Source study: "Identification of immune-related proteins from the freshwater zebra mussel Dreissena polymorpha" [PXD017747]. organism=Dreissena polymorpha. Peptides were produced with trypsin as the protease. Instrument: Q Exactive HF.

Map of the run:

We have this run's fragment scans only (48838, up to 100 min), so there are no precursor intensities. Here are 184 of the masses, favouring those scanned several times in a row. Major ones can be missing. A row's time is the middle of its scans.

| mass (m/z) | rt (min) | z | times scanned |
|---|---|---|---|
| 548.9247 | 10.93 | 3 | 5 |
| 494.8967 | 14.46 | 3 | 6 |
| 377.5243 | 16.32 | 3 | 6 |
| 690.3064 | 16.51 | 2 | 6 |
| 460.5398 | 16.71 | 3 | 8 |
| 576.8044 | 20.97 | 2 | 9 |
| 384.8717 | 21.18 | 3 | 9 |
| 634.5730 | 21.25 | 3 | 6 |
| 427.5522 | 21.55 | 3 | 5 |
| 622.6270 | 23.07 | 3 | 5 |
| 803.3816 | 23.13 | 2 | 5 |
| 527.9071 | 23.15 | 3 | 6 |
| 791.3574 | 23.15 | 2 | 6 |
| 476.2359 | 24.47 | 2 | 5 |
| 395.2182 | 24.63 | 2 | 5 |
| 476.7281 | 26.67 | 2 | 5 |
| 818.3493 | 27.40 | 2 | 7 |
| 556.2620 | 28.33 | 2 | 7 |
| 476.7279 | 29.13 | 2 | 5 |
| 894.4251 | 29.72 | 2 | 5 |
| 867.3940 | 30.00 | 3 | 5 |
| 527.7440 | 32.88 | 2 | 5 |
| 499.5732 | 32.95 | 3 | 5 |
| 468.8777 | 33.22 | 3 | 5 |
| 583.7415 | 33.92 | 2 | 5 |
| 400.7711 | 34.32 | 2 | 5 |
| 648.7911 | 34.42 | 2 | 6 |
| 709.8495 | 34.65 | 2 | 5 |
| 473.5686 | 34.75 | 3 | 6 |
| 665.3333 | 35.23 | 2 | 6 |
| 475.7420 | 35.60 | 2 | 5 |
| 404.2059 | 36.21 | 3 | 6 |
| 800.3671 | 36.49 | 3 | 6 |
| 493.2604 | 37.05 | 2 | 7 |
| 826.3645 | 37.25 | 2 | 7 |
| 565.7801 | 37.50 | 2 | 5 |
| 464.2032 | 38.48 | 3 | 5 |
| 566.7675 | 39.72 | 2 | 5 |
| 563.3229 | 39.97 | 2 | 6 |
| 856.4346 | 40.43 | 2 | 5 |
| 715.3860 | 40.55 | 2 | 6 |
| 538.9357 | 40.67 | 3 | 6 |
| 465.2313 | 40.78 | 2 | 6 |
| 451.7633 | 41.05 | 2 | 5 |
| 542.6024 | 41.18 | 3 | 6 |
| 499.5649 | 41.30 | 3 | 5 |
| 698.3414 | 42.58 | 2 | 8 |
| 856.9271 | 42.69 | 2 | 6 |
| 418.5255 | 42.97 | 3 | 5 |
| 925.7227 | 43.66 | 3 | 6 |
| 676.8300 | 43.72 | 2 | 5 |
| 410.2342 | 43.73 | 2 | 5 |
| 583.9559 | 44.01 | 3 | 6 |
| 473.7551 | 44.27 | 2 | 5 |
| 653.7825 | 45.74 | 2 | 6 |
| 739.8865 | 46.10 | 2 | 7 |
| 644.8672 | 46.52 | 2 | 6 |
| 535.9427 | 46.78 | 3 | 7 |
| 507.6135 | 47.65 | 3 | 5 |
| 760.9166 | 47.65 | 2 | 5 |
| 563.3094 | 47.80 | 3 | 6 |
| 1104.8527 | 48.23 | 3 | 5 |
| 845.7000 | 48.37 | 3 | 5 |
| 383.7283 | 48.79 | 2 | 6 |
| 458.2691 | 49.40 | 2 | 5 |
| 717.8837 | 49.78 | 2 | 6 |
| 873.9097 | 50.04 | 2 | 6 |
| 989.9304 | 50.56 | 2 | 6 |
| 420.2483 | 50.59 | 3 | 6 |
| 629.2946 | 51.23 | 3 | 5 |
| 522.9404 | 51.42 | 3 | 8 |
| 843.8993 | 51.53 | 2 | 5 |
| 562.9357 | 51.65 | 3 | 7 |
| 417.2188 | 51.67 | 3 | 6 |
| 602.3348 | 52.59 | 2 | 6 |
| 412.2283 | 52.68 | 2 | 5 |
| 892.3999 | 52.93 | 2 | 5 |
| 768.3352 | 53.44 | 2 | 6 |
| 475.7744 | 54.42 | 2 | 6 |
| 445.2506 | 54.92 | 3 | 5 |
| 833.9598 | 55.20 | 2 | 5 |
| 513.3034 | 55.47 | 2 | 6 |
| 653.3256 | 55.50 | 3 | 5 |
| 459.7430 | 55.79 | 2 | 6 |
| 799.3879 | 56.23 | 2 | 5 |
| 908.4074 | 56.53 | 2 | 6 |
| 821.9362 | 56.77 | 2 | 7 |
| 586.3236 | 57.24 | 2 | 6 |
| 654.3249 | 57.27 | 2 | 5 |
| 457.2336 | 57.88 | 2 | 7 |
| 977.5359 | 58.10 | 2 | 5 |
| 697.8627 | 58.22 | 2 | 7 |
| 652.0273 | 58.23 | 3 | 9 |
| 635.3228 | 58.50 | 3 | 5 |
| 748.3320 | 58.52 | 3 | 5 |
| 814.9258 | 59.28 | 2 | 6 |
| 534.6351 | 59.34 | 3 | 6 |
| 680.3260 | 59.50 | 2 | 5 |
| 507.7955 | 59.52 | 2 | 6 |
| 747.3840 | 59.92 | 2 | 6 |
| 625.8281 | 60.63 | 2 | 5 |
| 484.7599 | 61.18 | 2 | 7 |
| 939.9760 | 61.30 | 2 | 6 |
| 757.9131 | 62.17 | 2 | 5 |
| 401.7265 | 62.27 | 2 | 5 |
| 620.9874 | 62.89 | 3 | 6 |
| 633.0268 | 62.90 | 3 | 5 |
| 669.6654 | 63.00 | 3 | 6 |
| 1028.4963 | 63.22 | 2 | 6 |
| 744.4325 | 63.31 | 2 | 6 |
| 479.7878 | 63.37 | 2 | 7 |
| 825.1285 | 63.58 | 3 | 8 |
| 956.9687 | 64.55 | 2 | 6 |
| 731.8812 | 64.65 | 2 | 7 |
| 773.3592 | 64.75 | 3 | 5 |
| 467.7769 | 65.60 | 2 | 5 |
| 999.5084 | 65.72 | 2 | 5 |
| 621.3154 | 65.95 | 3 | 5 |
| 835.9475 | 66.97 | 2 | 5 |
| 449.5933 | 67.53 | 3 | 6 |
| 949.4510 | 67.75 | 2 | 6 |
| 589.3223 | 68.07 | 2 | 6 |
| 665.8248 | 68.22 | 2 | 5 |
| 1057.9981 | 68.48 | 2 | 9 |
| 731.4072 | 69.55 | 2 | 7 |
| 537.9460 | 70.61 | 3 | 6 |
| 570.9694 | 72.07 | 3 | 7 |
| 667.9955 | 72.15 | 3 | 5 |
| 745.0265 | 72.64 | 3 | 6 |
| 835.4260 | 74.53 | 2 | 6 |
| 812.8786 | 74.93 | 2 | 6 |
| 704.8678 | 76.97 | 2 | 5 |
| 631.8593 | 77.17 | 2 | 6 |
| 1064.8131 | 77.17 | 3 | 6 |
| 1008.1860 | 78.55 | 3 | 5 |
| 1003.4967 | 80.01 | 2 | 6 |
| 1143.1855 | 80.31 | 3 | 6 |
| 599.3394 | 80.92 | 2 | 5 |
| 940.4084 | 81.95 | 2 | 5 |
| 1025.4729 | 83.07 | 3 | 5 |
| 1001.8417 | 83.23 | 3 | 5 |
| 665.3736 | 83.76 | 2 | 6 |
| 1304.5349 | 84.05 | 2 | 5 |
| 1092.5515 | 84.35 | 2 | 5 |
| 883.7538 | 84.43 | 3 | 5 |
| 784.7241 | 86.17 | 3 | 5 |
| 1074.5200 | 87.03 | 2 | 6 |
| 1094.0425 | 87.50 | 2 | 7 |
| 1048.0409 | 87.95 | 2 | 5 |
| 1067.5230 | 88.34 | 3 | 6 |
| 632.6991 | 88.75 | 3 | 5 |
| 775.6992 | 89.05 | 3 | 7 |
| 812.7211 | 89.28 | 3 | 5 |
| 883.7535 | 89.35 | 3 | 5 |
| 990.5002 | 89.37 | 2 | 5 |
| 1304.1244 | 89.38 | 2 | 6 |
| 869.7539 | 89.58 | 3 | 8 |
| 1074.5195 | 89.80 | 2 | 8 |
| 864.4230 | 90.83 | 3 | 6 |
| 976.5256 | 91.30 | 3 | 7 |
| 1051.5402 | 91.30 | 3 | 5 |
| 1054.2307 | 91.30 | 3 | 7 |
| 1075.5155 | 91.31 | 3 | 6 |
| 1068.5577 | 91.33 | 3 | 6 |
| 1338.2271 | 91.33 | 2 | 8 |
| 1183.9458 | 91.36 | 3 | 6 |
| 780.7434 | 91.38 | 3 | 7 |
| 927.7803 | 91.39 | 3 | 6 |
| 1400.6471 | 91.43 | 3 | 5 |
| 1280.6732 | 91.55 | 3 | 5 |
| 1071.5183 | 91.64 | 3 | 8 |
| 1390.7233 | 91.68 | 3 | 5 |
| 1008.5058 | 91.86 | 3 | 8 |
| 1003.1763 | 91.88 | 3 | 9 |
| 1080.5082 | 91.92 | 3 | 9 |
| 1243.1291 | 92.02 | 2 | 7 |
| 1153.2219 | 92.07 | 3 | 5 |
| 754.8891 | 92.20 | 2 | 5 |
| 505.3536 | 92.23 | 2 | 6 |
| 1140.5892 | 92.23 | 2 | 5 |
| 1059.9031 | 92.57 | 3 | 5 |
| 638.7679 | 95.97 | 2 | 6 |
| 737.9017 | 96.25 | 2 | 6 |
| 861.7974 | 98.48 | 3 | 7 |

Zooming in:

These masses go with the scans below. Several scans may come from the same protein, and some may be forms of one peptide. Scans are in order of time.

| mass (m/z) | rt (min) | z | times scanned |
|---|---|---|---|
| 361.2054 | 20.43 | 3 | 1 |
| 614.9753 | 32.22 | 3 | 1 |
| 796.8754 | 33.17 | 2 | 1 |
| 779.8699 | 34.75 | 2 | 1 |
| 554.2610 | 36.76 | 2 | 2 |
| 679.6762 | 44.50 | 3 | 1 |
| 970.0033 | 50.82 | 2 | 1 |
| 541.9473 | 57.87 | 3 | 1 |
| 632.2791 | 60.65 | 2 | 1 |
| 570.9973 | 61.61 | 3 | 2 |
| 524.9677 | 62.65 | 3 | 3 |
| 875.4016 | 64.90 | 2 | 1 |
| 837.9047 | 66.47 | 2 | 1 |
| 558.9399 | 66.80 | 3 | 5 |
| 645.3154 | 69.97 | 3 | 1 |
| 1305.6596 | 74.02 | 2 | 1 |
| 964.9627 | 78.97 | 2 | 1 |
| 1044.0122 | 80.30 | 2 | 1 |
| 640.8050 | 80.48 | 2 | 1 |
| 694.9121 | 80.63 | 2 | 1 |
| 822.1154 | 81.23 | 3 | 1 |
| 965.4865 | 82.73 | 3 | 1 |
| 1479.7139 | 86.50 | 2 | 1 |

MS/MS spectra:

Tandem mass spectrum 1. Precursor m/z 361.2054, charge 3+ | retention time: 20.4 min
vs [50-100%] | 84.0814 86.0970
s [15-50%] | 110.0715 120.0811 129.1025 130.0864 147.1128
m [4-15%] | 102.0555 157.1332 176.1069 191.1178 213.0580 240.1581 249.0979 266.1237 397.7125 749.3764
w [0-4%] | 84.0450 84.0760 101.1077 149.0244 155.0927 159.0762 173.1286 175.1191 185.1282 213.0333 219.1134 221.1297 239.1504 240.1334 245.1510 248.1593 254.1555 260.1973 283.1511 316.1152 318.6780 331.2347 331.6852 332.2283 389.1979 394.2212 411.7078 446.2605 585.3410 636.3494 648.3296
Fragment matches: 147.1128 -> y(1), 260.1973 -> y(2), 331.2347 -> y(3), 446.2605 -> y(4), 266.1237 -> b(2), 394.2212 -> b(3), 254.1555 -> b(4)++, 636.3494 -> b(5), 318.6780 -> b(5)++, 411.7078 -> b(7)++, 129.1025 -> y(1)-H2O, 130.0864 -> y(1)-NH3, 249.0979 -> b(2)-NH3, 245.1510 -> b(4)-H2O++, 157.1332 -> internal AL-CO, 185.1282 -> internal AL, 316.1152 -> internal EDA, 84.0450 -> imm(E-H2O), 84.0814 -> imm(K-NH3), 86.0970 -> imm(L/I), 101.1077 -> imm(K), 102.0555 -> imm(E), 110.0715 -> imm(H)
Plausible peptides:
1. HQKLEDALK | 99%
Protein: SH3 domain-containing protein (DPMN_194384, A0A9D3XYY4)

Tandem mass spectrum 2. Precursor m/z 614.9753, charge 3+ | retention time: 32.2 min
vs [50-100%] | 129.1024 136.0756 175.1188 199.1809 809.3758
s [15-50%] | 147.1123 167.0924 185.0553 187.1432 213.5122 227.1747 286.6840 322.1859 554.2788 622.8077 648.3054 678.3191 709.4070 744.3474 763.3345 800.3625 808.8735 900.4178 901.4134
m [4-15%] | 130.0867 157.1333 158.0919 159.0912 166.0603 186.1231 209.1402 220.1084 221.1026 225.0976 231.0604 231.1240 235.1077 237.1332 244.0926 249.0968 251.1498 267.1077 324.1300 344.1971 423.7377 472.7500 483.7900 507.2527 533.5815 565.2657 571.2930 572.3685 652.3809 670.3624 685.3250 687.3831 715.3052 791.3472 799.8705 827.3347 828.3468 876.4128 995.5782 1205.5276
Fragment matches: 175.1188 -> y(1), 572.3685 -> y(5), 286.6840 -> y(5)++, 687.3831 -> y(6), 344.1971 -> y(6)++, 472.7500 -> y(9)++, 554.2788 -> y(10)++, 622.8077 -> y(11)++, 744.3474 -> y(13)++, 808.8735 -> y(14)++, 227.1747 -> b(2), 158.0919 -> y(1)-NH3, 670.3624 -> y(6)-NH3, 678.3191 -> y(12)-H2O++, 799.8705 -> y(14)-H2O++, 800.3625 -> y(14)-NH3++, 199.1809 -> a(2), 231.0604 -> internal DD, 235.1077 -> internal YA, 244.0926 -> internal EN, 249.0968 -> internal EH-H2O, 267.1077 -> internal EH, 136.0756 -> imm(Y), 809.3758 -> y(14)++ 13C
Plausible peptides:
1. LIENEHYAADDVAARR | 99%
Protein: SH3 domain-containing protein (DPMN_194384, A0A9D3XYY4)

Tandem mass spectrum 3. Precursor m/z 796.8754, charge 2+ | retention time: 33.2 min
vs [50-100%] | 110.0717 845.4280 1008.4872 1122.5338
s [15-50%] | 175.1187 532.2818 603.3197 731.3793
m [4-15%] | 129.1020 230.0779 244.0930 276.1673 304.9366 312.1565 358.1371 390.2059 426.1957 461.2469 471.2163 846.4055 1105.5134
Fragment matches: 175.1187 -> y(1), 276.1673 -> y(2), 390.2059 -> y(3), 461.2469 -> y(4), 532.2818 -> y(5), 603.3197 -> y(6), 731.3793 -> y(7), 845.4280 -> y(8), 1008.4872 -> y(9), 1122.5338 -> y(10), 244.0930 -> b(3), 358.1371 -> b(4), 471.2163 -> b(5), 1105.5134 -> y(10)-NH3, 230.0779 -> internal DN
Plausible peptides:
1. GADNINYNQAAANTR | 99%
Protein: Lipase domain-containing protein (DPMN_085762, A0A9D4BM80)

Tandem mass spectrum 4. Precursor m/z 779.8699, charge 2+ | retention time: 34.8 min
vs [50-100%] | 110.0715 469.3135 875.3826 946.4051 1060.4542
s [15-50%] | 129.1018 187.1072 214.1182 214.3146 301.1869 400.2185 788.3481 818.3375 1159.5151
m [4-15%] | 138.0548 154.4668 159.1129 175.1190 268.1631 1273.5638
Fragment matches: 301.1869 -> y(3), 946.4051 -> y(10), 1060.4542 -> y(11), 1159.5151 -> y(12), 1273.5638 -> y(13), 187.1072 -> b(2), 400.2185 -> b(4), 129.1018 -> y(1)-H2O, 268.1631 -> b(3)-H2O, 159.1129 -> a(2), 214.1182 -> internal VN
Plausible peptides:
1. VSVNVNAGSGDEEGPK | 99%
Protein: Uncharacterized protein (DPMN_115292, A0A9D4KM63)

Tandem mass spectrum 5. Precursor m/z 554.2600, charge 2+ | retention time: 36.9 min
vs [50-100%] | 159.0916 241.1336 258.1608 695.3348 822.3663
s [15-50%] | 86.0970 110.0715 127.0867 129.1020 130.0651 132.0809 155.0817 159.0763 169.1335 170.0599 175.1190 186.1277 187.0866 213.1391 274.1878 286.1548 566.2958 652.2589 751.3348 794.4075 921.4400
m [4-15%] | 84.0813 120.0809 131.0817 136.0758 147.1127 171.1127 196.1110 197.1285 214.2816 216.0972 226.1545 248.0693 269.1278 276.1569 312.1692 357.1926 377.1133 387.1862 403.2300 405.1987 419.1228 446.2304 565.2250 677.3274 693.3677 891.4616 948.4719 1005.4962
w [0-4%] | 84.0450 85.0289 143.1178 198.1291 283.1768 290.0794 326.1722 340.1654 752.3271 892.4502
Fragment matches: 147.1127 -> y(1), 276.1569 -> y(2), 405.1987 -> y(3), 565.2250 -> y(4), 652.2589 -> y(5), 751.3348 -> y(6), 822.3663 -> y(7), 921.4400 -> y(8), 286.1548 -> b(2), 357.1926 -> b(3), 129.1020 -> y(1)-H2O, 387.1862 -> y(3)-H2O, 258.1608 -> a(2), 377.1133 -> internal SC[Carbamidomethyl]E, 419.1228 -> internal C[Carbamidomethyl]EE, 84.0450 -> imm(E-H2O), 84.0813 -> imm(K-NH3), 159.0916 -> imm(W)
Plausible peptides:
1. WVAVSC[Carbamidomethyl]EEK | 99%
Protein: C-type lectin domain-containing protein (DPMN_099164, A0A9D4R706)

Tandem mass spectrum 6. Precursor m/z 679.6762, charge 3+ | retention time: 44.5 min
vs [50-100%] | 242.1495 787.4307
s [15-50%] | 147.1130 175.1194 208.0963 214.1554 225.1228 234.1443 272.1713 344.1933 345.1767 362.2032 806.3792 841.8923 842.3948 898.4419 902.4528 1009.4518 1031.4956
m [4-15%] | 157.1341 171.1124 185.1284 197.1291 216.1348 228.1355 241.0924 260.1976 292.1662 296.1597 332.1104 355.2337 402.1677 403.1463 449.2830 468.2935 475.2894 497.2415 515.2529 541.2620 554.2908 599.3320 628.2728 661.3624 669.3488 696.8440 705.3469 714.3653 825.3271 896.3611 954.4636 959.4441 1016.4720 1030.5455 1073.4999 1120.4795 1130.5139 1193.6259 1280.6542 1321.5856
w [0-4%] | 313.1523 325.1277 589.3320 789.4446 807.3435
Fragment matches: 147.1130 -> y(1), 234.1443 -> y(2), 362.2032 -> y(3), 475.2894 -> y(4), 589.3320 -> y(5), 787.4307 -> y(7), 902.4528 -> y(8), 1030.5455 -> y(9), 1193.6259 -> y(10), 1280.6542 -> y(11), 705.3469 -> y(12)++, 806.3792 -> y(14)++, 841.8923 -> y(15)++, 898.4419 -> y(16)++, 242.1495 -> b(2), 355.2337 -> b(3), 216.1348 -> y(2)-H2O, 344.1933 -> y(3)-H2O, 345.1767 -> y(3)-NH3, 696.8440 -> y(12)-NH3++, 225.1228 -> b(2)-NH3, 214.1554 -> a(2), 157.1341 -> internal IA-CO, 185.1284 -> internal IA, 228.1355 -> internal NI, 292.1662 -> internal YK, 313.1523 -> internal PTN, 332.1104 -> internal SDE, 403.1463 -> internal ASDE, 554.2908 -> internal PTNIQ, 842.3948 -> y(15)++ 13C
Plausible peptides:
1. LQIASDESYKDPTNIQSK | 99%
Protein: SH3 domain-containing protein (DPMN_194384, A0A9D3XYY4)
Likely interfering peptide: GGGGGGGGGMDMPVPR, 2+, precursor 679.80. Ions: 175.1194 -> y(1), 272.1713 -> y(2), 468.2935 -> y(4), 599.3320 -> y(5), 714.3653 -> y(6), 959.4441 -> y(9), 1130.5139 -> y(12)

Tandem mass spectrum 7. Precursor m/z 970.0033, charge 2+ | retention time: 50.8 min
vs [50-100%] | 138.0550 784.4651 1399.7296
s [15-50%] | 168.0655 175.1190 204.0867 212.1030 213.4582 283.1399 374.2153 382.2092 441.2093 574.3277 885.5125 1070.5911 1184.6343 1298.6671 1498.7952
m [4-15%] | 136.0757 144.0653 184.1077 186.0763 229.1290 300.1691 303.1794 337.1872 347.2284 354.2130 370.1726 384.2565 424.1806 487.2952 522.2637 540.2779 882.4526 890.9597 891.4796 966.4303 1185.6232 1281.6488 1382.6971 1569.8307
Fragment matches: 175.1190 -> y(1), 303.1794 -> y(2), 374.2153 -> y(3), 487.2952 -> y(4), 574.3277 -> y(5), 784.4651 -> y(7), 885.5125 -> y(8), 1070.5911 -> y(10), 1184.6343 -> y(11), 1298.6671 -> y(12), 1399.7296 -> y(13), 1498.7952 -> y(14), 1569.8307 -> y(15), 890.9597 -> y(17)++, 370.1726 -> b(4), 441.2093 -> b(5), 540.2779 -> b(6), 1281.6488 -> y(12)-NH3, 1382.6971 -> y(13)-NH3, 882.4526 -> y(17)-NH3++, 424.1806 -> b(5)-NH3, 522.2637 -> b(6)-H2O, 184.1077 -> internal PN-CO, 212.1030 -> internal PN, 283.1399 -> internal PNA, 382.2092 -> internal PNAV
Plausible peptides:
1. ASPNAVTNNGQTPLSIAQR | 99%
Protein: Ankyrin (DPMN_032706, A0A9D4RKC4)

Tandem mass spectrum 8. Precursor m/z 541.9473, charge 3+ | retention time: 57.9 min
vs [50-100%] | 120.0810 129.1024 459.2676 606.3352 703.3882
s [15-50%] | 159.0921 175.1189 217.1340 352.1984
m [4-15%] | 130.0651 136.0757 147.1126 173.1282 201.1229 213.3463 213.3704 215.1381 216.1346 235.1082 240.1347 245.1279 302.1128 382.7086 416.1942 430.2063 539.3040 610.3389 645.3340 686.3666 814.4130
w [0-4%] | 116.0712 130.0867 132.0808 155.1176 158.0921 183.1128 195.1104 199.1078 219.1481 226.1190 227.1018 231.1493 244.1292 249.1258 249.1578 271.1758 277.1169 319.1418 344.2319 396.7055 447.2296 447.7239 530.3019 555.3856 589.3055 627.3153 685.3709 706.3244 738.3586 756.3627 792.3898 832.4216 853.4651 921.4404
Fragment matches: 175.1189 -> y(1), 459.2676 -> y(4), 606.3352 -> y(5), 703.3882 -> y(6), 352.1984 -> y(6)++, 832.4216 -> y(7), 216.1346 -> b(2), 344.2319 -> b(3), 530.3019 -> b(4), 645.3340 -> b(5), 396.7055 -> b(6)++, 921.4404 -> b(7), 158.0921 -> y(1)-NH3, 271.1758 -> y(2)-NH3, 589.3055 -> y(5)-NH3, 686.3666 -> y(6)-NH3, 814.4130 -> y(7)-H2O, 199.1078 -> b(2)-NH3, 217.1340 -> internal PF-CO, 227.1018 -> internal EP, 245.1279 -> internal PF, 277.1169 -> internal FE, 302.1128 -> internal WD, 319.1418 -> internal FGN, 416.1942 -> internal PFGN, 430.2063 -> internal KWD, 120.0810 -> imm(F), 159.0921 -> imm(W)
Plausible peptides:
1. SKKWDFEPFGNIR | 99%
Protein: H(+)-transporting two-sector ATPase (DPMN_076051, A0A9D3YIE1)

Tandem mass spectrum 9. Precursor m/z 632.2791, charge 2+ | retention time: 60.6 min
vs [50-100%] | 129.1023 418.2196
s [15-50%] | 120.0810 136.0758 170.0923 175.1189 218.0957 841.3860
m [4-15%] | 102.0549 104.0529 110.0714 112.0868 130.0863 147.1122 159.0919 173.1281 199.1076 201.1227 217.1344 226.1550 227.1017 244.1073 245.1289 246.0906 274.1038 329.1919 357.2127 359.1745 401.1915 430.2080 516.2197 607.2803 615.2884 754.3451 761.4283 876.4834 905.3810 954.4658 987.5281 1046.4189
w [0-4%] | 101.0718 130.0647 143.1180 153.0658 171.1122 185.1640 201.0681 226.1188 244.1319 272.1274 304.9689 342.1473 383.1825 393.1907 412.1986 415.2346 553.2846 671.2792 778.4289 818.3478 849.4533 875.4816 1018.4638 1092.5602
Fragment matches: 175.1189 -> y(1), 393.1907 -> y(3), 671.2792 -> y(5), 818.3478 -> y(6), 905.3810 -> y(7), 1018.4638 -> y(8), 246.0906 -> b(2), 359.1745 -> b(3), 329.1919 -> y(3)-CH4SO, 607.2803 -> y(5)-CH4SO, 841.3860 -> y(7)-CH4SO, 954.4658 -> y(8)-CH4SO, 342.1473 -> b(3)-NH3, 218.0957 -> a(2), 104.0529 -> imm(M), 112.0868 -> imm(R-NH3), 120.0810 -> imm(F), 136.0758 -> imm(Y)
Plausible peptides:
1. NMISFYDM[Oxidation]AR | 99%
Protein: H(+)-transporting two-sector ATPase (DPMN_076051, A0A9D3YIE1)

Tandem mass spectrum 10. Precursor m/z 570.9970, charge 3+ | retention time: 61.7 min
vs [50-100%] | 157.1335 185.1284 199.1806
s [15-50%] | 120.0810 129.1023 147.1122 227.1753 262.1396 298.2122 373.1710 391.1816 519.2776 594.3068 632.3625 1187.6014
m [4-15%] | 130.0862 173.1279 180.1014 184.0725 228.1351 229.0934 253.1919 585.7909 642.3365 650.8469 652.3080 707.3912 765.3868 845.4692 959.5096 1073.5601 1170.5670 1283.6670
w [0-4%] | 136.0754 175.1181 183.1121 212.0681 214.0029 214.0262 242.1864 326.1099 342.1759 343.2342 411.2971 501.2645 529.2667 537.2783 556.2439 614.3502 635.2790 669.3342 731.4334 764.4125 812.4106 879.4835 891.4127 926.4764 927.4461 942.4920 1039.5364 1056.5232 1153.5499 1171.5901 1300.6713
Fragment matches: 147.1122 -> y(1), 262.1396 -> y(2), 391.1816 -> y(3), 519.2776 -> y(4), 632.3625 -> y(5), 731.4334 -> y(6), 845.4692 -> y(7), 959.5096 -> y(8), 1073.5601 -> y(9), 537.2783 -> y(9)++, 1187.6014 -> y(10), 594.3068 -> y(10)++, 1300.6713 -> y(11), 650.8469 -> y(11)++, 707.3912 -> y(12)++, 185.1284 -> b(2), 298.2122 -> b(3), 411.2971 -> b(4), 129.1023 -> y(1)-H2O, 130.0862 -> y(1)-NH3, 373.1710 -> y(3)-H2O, 501.2645 -> y(4)-H2O, 614.3502 -> y(5)-H2O, 942.4920 -> y(8)-NH3, 1056.5232 -> y(9)-NH3, 1170.5670 -> y(10)-NH3, 585.7909 -> y(10)-NH3++, 1283.6670 -> y(11)-NH3, 642.3365 -> y(11)-NH3++, 157.1335 -> a(2), 199.1806 -> internal LL-CO, 227.1753 -> internal LL, 228.1351 -> internal LN, 229.0934 -> internal NN, 242.1864 -> internal LK, 342.1759 -> internal LNN
Plausible peptides:
1. ALLLLNNNNVLKEDK | 75%

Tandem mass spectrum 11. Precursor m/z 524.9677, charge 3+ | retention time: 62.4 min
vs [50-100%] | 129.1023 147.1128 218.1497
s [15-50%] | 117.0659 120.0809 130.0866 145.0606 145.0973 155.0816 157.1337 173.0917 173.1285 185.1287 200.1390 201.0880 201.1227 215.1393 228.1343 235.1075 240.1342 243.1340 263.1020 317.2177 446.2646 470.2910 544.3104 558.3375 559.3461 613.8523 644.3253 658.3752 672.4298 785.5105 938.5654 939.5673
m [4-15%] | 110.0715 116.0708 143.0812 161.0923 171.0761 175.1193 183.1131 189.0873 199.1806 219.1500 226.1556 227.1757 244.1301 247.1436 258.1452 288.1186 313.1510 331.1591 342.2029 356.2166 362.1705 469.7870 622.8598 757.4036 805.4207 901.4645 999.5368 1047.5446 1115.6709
Fragment matches: 147.1128 -> y(1), 218.1497 -> y(2), 317.2177 -> y(3), 446.2646 -> y(4), 559.3461 -> y(5), 672.4298 -> y(6), 785.5105 -> y(7), 1115.6709 -> y(10), 558.3375 -> y(10)++, 622.8598 -> y(11)++, 658.3752 -> y(12)++, 145.0606 -> b(2), 258.1452 -> b(3), 901.4645 -> b(9), 129.1023 -> y(1)-H2O, 130.0866 -> y(1)-NH3, 200.1390 -> y(2)-H2O, 201.1227 -> y(2)-NH3, 613.8523 -> y(11)-H2O++, 240.1342 -> b(3)-H2O, 117.0659 -> a(2), 288.1186 -> internal AES, 313.1510 -> internal SDK-H2O, 331.1591 -> internal SDK, 342.2029 -> internal LEV, 356.2166 -> internal ILE
Plausible peptides:
1. GSLAESDKIILEVAK | 99%
Protein: H(+)-transporting two-sector ATPase (DPMN_076051, A0A9D3YIE1)

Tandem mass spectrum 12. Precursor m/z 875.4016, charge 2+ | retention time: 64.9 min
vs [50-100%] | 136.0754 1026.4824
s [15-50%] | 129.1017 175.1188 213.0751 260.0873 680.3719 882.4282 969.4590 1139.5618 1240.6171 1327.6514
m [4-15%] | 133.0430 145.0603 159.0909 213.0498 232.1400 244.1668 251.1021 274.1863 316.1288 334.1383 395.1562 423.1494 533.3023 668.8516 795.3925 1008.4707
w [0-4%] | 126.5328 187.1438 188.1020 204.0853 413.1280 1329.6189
Fragment matches: 175.1188 -> y(1), 232.1400 -> y(2), 533.3023 -> y(5), 680.3719 -> y(6), 795.3925 -> y(7), 882.4282 -> y(8), 969.4590 -> y(9), 1026.4824 -> y(10), 1139.5618 -> y(11), 1240.6171 -> y(12), 1327.6514 -> y(13), 145.0603 -> b(2), 260.0873 -> b(3), 423.1494 -> b(4), 1008.4707 -> y(10)-H2O, 395.1562 -> a(4), 251.1021 -> internal YS, 136.0754 -> imm(Y)
Plausible peptides:
1. SGDYSTLGSSDFSTLGR | 99%
Protein: Ankyrin (DPMN_032706, A0A9D4RKC4)

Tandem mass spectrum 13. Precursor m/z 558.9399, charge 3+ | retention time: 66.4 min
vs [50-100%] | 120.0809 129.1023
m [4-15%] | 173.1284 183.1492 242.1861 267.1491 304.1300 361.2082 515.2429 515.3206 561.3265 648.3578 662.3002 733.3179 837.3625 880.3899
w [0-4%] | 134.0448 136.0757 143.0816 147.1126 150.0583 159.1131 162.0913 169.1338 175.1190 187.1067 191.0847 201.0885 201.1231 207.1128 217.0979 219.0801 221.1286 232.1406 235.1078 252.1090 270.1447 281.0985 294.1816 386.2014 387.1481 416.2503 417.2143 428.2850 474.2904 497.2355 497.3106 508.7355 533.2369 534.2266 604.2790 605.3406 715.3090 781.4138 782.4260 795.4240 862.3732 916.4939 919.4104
Fragment matches: 134.0448 -> y(1), 361.2082 -> y(3), 474.2904 -> y(4), 561.3265 -> y(5), 648.3578 -> y(6), 795.4240 -> y(7), 219.0801 -> b(2), 533.2369 -> b(5), 604.2790 -> b(6), 733.3179 -> b(7), 880.3899 -> b(8), 715.3090 -> b(7)-H2O, 862.3732 -> b(8)-H2O, 191.0847 -> a(2), 173.1284 -> internal SI-CO, 201.0885 -> internal EA, 201.1231 -> internal SI, 207.1128 -> internal FS-CO, 217.0979 -> internal FS-H2O, 235.1078 -> internal FS, 242.1861 -> internal IK, 386.2014 -> internal KGEA, 387.1481 -> internal GEAE, 416.2503 -> internal SSIK, 428.2850 -> internal SIKV, 120.0809 -> imm(F)
Plausible peptides:
1. SMKGEAEFFSSIKVD | 99%
Protein: Uncharacterized protein (DPMN_158039, A0A9D4IPF3)

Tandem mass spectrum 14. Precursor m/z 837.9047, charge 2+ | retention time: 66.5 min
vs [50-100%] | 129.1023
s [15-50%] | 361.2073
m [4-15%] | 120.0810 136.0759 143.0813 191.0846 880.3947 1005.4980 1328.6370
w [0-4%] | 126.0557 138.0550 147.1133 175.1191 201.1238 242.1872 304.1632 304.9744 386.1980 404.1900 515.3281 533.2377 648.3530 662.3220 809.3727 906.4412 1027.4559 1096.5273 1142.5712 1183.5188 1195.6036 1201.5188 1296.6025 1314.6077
The same neutral mass as scan 13, in a different charge state and at about the same time. Recurring here: scan 13's b(5), b(8), y(3) and y(6).
Fragment matches: 361.2073 -> y(3), 648.3530 -> y(6), 1142.5712 -> y(10), 1328.6370 -> y(12), 533.2377 -> b(5), 880.3947 -> b(8), 1027.4559 -> b(9), 1201.5188 -> b(11), 1314.6077 -> b(12), 1183.5188 -> b(11)-H2O, 1296.6025 -> b(12)-H2O, 191.0846 -> a(2), 120.0810 -> imm(F)
Plausible peptides:
1. SMKGEAEFFSSIKVD | 99%
Protein: Uncharacterized protein (DPMN_158039, A0A9D4IPF3)

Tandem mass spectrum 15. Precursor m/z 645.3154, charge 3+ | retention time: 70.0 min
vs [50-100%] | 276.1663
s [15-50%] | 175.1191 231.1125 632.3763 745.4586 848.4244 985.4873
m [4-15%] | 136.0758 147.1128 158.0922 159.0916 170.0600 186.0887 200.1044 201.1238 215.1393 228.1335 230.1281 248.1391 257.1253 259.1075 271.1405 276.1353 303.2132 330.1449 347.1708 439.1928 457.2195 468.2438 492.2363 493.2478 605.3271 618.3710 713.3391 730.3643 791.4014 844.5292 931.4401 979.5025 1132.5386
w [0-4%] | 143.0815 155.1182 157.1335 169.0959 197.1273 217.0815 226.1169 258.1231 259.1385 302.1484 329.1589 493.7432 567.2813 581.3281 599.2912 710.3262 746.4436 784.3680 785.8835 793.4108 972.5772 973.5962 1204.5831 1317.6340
Fragment matches: 175.1191 -> y(1), 276.1663 -> y(2), 492.2363 -> y(4), 605.3271 -> y(5), 791.4014 -> y(6), 848.4244 -> y(7), 985.4873 -> y(8), 493.2478 -> y(8)++, 1132.5386 -> y(9), 1317.6340 -> y(11), 730.3643 -> y(13)++, 276.1353 -> b(2), 347.1708 -> b(3), 158.0922 -> y(1)-NH3, 259.1385 -> y(2)-NH3, 785.8835 -> y(14)-NH3++, 258.1231 -> b(2)-H2O, 259.1075 -> b(2)-NH3, 329.1589 -> b(3)-H2O, 330.1449 -> b(3)-NH3, 457.2195 -> b(4)-H2O, 599.2912 -> b(6)-H2O, 713.3391 -> b(7)-H2O, 784.3680 -> b(8)-H2O, 931.4401 -> b(9)-H2O, 248.1391 -> a(2), 143.0815 -> internal AA, 186.0887 -> internal AN, 197.1273 -> internal LT-H2O, 200.1044 -> internal AQ, 215.1393 -> internal LT, 217.0815 -> internal TD, 257.1253 -> internal AAN, 271.1405 -> internal AQA, 159.0916 -> imm(W)
Plausible peptides:
1. QFAQAANAFHGWLTDTR | 99%
Protein: SH3 domain-containing protein (DPMN_194384, A0A9D3XYY4)

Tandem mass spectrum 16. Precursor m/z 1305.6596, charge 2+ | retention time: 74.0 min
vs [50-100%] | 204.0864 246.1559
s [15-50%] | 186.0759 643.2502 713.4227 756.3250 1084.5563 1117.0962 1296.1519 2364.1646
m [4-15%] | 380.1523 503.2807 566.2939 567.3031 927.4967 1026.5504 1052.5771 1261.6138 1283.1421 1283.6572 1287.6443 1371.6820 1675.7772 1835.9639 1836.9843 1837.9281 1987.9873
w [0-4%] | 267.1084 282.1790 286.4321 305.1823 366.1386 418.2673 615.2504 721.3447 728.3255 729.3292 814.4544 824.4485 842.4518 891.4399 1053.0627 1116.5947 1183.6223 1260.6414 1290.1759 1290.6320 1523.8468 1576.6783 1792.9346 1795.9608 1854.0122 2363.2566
Fragment matches: nothing assigned
Plausible peptides: unknown

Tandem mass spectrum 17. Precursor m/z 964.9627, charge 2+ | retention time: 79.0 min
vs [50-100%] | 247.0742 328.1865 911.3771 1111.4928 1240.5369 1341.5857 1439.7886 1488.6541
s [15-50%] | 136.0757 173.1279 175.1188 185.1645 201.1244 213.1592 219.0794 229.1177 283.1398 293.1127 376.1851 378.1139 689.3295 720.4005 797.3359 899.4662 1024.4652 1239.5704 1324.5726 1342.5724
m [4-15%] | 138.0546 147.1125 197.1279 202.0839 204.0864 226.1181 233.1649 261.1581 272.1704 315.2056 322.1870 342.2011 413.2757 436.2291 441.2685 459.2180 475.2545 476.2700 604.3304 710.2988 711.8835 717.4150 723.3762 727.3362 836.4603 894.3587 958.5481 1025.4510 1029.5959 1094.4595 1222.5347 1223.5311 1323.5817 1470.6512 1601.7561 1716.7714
Fragment matches: 175.1188 -> y(1), 322.1870 -> y(2), 436.2291 -> y(3), 710.2988 -> y(5), 797.3359 -> y(6), 911.3771 -> y(7), 1024.4652 -> y(8), 1111.4928 -> y(9), 1240.5369 -> y(10), 1341.5857 -> y(11), 1488.6541 -> y(12), 1716.7714 -> y(14), 213.1592 -> b(2), 328.1865 -> b(3), 441.2685 -> b(4), 894.3587 -> y(7)-NH3, 1094.4595 -> y(9)-NH3, 1222.5347 -> y(10)-H2O, 1323.5817 -> y(11)-H2O, 1470.6512 -> y(12)-H2O, 185.1645 -> a(2), 413.2757 -> a(4), 173.1279 -> internal SI-CO, 201.1244 -> internal SI, 202.0839 -> internal NS, 229.1177 -> internal LD, 233.1649 -> internal LF-CO, 261.1581 -> internal LF, 342.2011 -> internal LDL, 376.1851 -> internal DLF, 1223.5311 -> y(10)-H2O 13C
Plausible peptides:
1. VLDLFTESINSNC[Carbamidomethyl]NFR | 99%
Protein: Lipase domain-containing protein (DPMN_085762, A0A9D4BM80)

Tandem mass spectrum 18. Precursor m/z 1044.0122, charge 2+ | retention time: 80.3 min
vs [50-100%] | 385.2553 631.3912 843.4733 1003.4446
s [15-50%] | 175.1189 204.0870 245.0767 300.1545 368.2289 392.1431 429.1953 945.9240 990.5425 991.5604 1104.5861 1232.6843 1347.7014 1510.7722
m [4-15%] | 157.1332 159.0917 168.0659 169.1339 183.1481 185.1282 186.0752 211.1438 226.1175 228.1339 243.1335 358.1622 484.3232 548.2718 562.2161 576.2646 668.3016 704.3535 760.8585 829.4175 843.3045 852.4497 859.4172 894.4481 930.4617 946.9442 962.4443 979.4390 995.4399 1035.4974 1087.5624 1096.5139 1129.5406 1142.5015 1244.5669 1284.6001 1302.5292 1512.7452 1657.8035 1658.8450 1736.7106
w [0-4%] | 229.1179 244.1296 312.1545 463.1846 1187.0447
Fragment matches: 175.1189 -> y(1), 385.2553 -> y(3), 484.3232 -> y(4), 631.3912 -> y(5), 843.4733 -> y(7), 990.5425 -> y(8), 1104.5861 -> y(9), 1232.6843 -> y(10), 1347.7014 -> y(11), 1510.7722 -> y(12), 829.4175 -> y(13)++, 185.1282 -> b(2), 300.1545 -> b(3), 429.1953 -> b(4), 576.2646 -> b(5), 368.2289 -> y(3)-NH3, 1087.5624 -> y(9)-NH3, 157.1332 -> a(2), 548.2718 -> a(5), 183.1481 -> internal PL-CO, 211.1438 -> internal PL, 229.1179 -> internal LD, 244.1296 -> internal DK, 245.0767 -> internal DE, 358.1622 -> internal LDE, 392.1431 -> internal DEF
Plausible peptides:
1. ALDEFYDKNFPDFVPLR isolated at M+1 | 90%
Protein: H(+)-transporting two-sector ATPase (DPMN_076051, A0A9D3YIE1)

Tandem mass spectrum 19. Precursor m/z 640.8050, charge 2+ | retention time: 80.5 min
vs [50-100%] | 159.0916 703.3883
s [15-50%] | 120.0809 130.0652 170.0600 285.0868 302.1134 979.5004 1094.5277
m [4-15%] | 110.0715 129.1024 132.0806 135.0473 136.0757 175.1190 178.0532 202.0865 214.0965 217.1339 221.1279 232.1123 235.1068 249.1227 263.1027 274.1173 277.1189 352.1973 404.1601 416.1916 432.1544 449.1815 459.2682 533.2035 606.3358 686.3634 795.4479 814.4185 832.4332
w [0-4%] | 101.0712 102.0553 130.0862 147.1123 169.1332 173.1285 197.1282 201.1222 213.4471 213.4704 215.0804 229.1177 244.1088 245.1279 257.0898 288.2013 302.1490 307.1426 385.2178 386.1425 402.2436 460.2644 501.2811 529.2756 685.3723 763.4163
Compared with scan 8, the neutral mass is about 343.22 Da lighter. The peaks in common include that scan's y(1), y(4), y(5), y(6), y(6)++ and y(7). Moved by the same mass: scan 8's b(5) to 302.1134 (b(2) here).
Fragment matches: 175.1190 -> y(1), 288.2013 -> y(2), 402.2436 -> y(3), 459.2682 -> y(4), 606.3358 -> y(5), 703.3883 -> y(6), 352.1973 -> y(6)++, 832.4332 -> y(7), 979.5004 -> y(8), 1094.5277 -> y(9), 302.1134 -> b(2), 449.1815 -> b(3), 385.2178 -> y(3)-NH3, 686.3634 -> y(6)-NH3, 814.4185 -> y(7)-H2O, 274.1173 -> a(2), 217.1339 -> internal PF-CO, 235.1068 -> internal DF-CO, 245.1279 -> internal PF, 249.1227 -> internal FE-CO, 263.1027 -> internal DF, 277.1189 -> internal FE, 302.1490 -> internal PFG, 416.1916 -> internal PFGN, 529.2756 -> internal PFGNI, 102.0553 -> imm(E), 120.0809 -> imm(F), 159.0916 -> imm(W)
Plausible peptides:
1. WDFEPFGNIR | 99%
Protein: H(+)-transporting two-sector ATPase (DPMN_076051, A0A9D3YIE1)

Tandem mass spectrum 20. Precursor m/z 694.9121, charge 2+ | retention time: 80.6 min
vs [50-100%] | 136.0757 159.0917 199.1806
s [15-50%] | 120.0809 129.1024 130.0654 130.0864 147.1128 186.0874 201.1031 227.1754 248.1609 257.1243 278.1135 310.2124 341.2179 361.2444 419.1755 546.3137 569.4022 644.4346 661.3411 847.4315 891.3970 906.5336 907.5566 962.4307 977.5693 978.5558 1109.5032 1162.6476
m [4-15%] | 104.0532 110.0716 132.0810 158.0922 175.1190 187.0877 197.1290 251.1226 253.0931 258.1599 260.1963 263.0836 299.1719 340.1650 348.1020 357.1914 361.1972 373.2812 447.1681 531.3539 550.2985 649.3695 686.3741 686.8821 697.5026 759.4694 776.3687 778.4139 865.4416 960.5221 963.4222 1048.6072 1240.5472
Fragment matches: 147.1128 -> y(1), 248.1609 -> y(2), 361.2444 -> y(3), 531.3539 -> y(5), 644.4346 -> y(6), 759.4694 -> y(7), 906.5336 -> y(8), 977.5693 -> y(9), 1048.6072 -> y(10), 1162.6476 -> y(11), 227.1754 -> b(2), 341.2179 -> b(3), 129.1024 -> y(1)-H2O, 130.0864 -> y(1)-NH3, 199.1806 -> a(2), 257.1243 -> internal NAA, 299.1719 -> internal INA, 120.0809 -> imm(F)
Plausible peptides:
1. LINAAFDLGIITK | 99%
Protein: Uncharacterized protein (DPMN_158039, A0A9D4IPF3)

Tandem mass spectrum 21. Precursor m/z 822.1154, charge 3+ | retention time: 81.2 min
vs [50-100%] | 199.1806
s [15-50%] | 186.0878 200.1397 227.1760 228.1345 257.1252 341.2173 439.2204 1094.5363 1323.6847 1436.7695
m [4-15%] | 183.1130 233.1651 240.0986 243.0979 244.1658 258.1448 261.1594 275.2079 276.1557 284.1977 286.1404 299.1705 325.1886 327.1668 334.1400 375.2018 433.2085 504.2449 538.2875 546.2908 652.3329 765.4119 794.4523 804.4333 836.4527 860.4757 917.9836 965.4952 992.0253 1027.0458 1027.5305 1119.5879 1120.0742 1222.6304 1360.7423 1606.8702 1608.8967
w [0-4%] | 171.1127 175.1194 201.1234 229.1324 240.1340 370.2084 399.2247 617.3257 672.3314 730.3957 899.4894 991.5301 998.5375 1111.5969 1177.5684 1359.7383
Against scan 20, this peptide measures about 1075.51 Da heavier. Shared peaks include that scan's b(2) and b(3). Moved by the same mass: scan 20's y(1) to 1222.6304 (y(10) here), y(2) to 1323.6847 (y(11) here), y(3) to 1436.7695 (y(12) here), y(5) to 1606.8702 (y(14) here).
Fragment matches: 276.1557 -> y(2), 439.2204 -> y(3), 538.2875 -> y(4), 652.3329 -> y(5), 765.4119 -> y(6), 836.4527 -> y(7), 965.4952 -> y(8), 1094.5363 -> y(9), 1222.6304 -> y(10), 1323.6847 -> y(11), 1436.7695 -> y(12), 1606.8702 -> y(14), 860.4757 -> y(15)++, 991.5301 -> y(17)++, 1027.0458 -> y(18)++, 1119.5879 -> y(20)++, 227.1760 -> b(2), 341.2173 -> b(3), 258.1448 -> y(2)-H2O, 199.1806 -> a(2), 171.1127 -> internal LG, 186.0878 -> internal NA, 200.1397 -> internal IN-CO, 228.1345 -> internal IN, 257.1252 -> internal NAA, 284.1977 -> internal LGI, 286.1404 -> internal DLG, 299.1705 -> internal INA, 334.1400 -> internal AFD, 370.2084 -> internal INAA, 399.2247 -> internal DLGI, 433.2085 -> internal FDLG
Plausible peptides:
1. LINAAFDLGIITKEEALNVYEK | 99%
Protein: Uncharacterized protein (DPMN_158039, A0A9D4IPF3)

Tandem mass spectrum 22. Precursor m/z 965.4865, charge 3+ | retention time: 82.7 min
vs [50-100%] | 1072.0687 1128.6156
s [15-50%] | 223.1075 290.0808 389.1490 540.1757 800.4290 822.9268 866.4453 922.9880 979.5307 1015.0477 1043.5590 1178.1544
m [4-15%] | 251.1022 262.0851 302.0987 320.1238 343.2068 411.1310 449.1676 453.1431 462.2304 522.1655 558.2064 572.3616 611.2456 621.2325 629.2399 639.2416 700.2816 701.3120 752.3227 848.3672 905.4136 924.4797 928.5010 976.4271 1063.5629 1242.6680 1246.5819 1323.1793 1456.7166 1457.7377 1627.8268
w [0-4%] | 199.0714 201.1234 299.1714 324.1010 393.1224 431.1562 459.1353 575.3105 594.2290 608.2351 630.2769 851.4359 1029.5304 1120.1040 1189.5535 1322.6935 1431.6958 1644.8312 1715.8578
Fragment matches: 572.3616 -> y(5), 1644.8312 -> y(16), 822.9268 -> y(16)++, 866.4453 -> y(17)++, 922.9880 -> y(18)++, 979.5307 -> y(19)++, 1015.0477 -> y(20)++, 1043.5590 -> y(21)++, 1072.0687 -> y(22)++, 1128.6156 -> y(23)++, 1178.1544 -> y(24)++, 1242.6680 -> y(25)++, 1322.6935 -> y(26)++, 251.1022 -> b(2), 411.1310 -> b(3), 540.1757 -> b(4), 639.2416 -> b(5), 752.3227 -> b(6), 1431.6958 -> y(14)-NH3, 1627.8268 -> y(16)-NH3, 1063.5629 -> y(22)-NH3++, 1120.1040 -> y(23)-NH3++, 393.1224 -> b(3)-H2O, 522.1655 -> b(4)-H2O, 621.2325 -> b(5)-H2O, 848.3672 -> b(8)-H2O, 223.1075 -> a(2), 611.2456 -> a(5), 201.1234 -> internal LS, 262.0851 -> internal C[Carbamidomethyl]E-CO, 290.0808 -> internal C[Carbamidomethyl]E, 299.1714 -> internal LGGA, 324.1010 -> internal YC[Carbamidomethyl], 389.1490 -> internal C[Carbamidomethyl]EV, 453.1431 -> internal YC[Carbamidomethyl]E
Plausible peptides:
1. SYC[Carbamidomethyl]EVLGGALLSPVSQSMATAAEGALRR | 90%
Protein: C-type lectin domain-containing protein (DPMN_099164, A0A9D4R706)

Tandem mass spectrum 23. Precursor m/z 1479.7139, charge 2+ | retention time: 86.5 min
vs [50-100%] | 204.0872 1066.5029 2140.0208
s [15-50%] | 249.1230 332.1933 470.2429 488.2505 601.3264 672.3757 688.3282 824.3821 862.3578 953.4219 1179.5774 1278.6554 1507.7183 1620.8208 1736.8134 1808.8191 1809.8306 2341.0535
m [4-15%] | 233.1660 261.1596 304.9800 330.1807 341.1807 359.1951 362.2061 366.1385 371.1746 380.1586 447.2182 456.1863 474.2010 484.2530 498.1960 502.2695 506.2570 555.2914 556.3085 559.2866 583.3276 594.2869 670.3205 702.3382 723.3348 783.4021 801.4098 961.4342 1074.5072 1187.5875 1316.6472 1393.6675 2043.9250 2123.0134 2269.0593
Fragment matches: 332.1933 -> y(3), 447.2182 -> y(4), 594.2869 -> y(5), 723.3348 -> y(6), 824.3821 -> y(7), 953.4219 -> y(8), 1066.5029 -> y(9), 1179.5774 -> y(10), 1278.6554 -> y(11), 1393.6675 -> y(12), 1507.7183 -> y(13), 1620.8208 -> y(14), 2140.0208 -> y(19), 2269.0593 -> y(20), 359.1951 -> b(4), 506.2570 -> b(5), 2123.0134 -> y(19)-NH3, 341.1807 -> b(4)-H2O, 488.2505 -> b(5)-H2O, 601.3264 -> b(6)-H2O, 672.3757 -> b(7)-H2O, 801.4098 -> b(8)-H2O, 233.1660 -> internal FI-CO, 249.1230 -> internal TF, 261.1596 -> internal FI, 362.2061 -> internal TFI
Plausible peptides:
1. GTVTFIAEPGSYDINDVILETEFDGQK | 99%
Protein: H(+)-transporting two-sector ATPase (DPMN_076051, A0A9D3YIE1)

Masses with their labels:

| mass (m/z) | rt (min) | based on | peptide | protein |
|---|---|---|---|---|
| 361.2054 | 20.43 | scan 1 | HQKLEDALK | SH3 domain-containing protein (A0A9D3XYY4) |
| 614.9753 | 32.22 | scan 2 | LIENEHYAADDVAARR | SH3 domain-containing protein (A0A9D3XYY4) |
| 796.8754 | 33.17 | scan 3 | GADNINYNQAAANTR | Lipase domain-containing protein (A0A9D4BM80) |
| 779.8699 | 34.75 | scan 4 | VSVNVNAGSGDEEGPK | Uncharacterized protein (A0A9D4KM63) |
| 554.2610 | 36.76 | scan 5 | WVAVSC[Carbamidomethyl]EEK | C-type lectin domain-containing protein (A0A9D4R706) |
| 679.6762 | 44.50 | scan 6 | LQIASDESYKDPTNIQSK | SH3 domain-containing protein (A0A9D3XYY4) |
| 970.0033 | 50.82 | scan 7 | ASPNAVTNNGQTPLSIAQR | Ankyrin (A0A9D4RKC4) |
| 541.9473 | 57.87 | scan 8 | SKKWDFEPFGNIR | H(+)-transporting two-sector ATPase (A0A9D3YIE1) |
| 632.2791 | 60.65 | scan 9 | NMISFYDM[Oxidation]AR | H(+)-transporting two-sector ATPase (A0A9D3YIE1) |
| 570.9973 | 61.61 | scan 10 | ALLLLNNNNVLKEDK (uncertain) | - |
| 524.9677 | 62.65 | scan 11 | GSLAESDKIILEVAK | H(+)-transporting two-sector ATPase (A0A9D3YIE1) |
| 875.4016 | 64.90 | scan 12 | SGDYSTLGSSDFSTLGR | Ankyrin (A0A9D4RKC4) |
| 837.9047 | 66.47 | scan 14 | SMKGEAEFFSSIKVD | Uncharacterized protein (A0A9D4IPF3) |
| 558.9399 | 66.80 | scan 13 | SMKGEAEFFSSIKVD | Uncharacterized protein (A0A9D4IPF3) |
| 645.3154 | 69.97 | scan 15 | QFAQAANAFHGWLTDTR | SH3 domain-containing protein (A0A9D3XYY4) |
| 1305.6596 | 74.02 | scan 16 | unknown | - |
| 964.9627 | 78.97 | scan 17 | VLDLFTESINSNC[Carbamidomethyl]NFR | Lipase domain-containing protein (A0A9D4BM80) |
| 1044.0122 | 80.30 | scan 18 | ALDEFYDKNFPDFVPLR isolated at M+1 | H(+)-transporting two-sector ATPase (A0A9D3YIE1) |
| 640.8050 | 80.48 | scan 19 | WDFEPFGNIR | H(+)-transporting two-sector ATPase (A0A9D3YIE1) |
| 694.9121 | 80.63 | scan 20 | LINAAFDLGIITK | Uncharacterized protein (A0A9D4IPF3) |
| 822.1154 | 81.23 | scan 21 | LINAAFDLGIITKEEALNVYEK | Uncharacterized protein (A0A9D4IPF3) |
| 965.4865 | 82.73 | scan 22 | SYC[Carbamidomethyl]EVLGGALLSPVSQSMATAAEGALRR | C-type lectin domain-containing protein (A0A9D4R706) |
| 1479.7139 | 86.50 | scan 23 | GTVTFIAEPGSYDINDVILETEFDGQK | H(+)-transporting two-sector ATPase (A0A9D3YIE1) |

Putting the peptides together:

- Scans 1, 2, 6 and 15: 4 peptides of SH3 domain-containing protein (DPMN_194384, A0A9D3XYY4). These scans cover residues 136-151, 388-396, 1222-1239 and 1860-1876 of its 1925 residues.
- Scans 3 and 17: 2 peptides of Lipase domain-containing protein (DPMN_085762, A0A9D4BM80). These scans cover residues 131-145 and 288-303 of its 355 residues.
- Scans 5 and 22: 2 peptides of C-type lectin domain-containing protein (DPMN_099164, A0A9D4R706). These scans cover residues 49-76 and 140-148 of its 200 residues.
- Scans 7 and 12: 2 peptides of Ankyrin (DPMN_032706, A0A9D4RKC4). These scans cover residues 773-791 and 947-963 of its 1138 residues.
- Scans 8, 9, 11, 18, 19 and 23: 6 peptides of H(+)-transporting two-sector ATPase (DPMN_076051, A0A9D3YIE1). These scans cover residues 135-147, 179-205, 465-481, 504-518 and 548-557 of its 622 residues.
- Scans 13, 14, 20 and 21: 3 peptides of Uncharacterized protein (DPMN_158039, A0A9D4IPF3). These scans cover residues 88-124 of its 124 residues.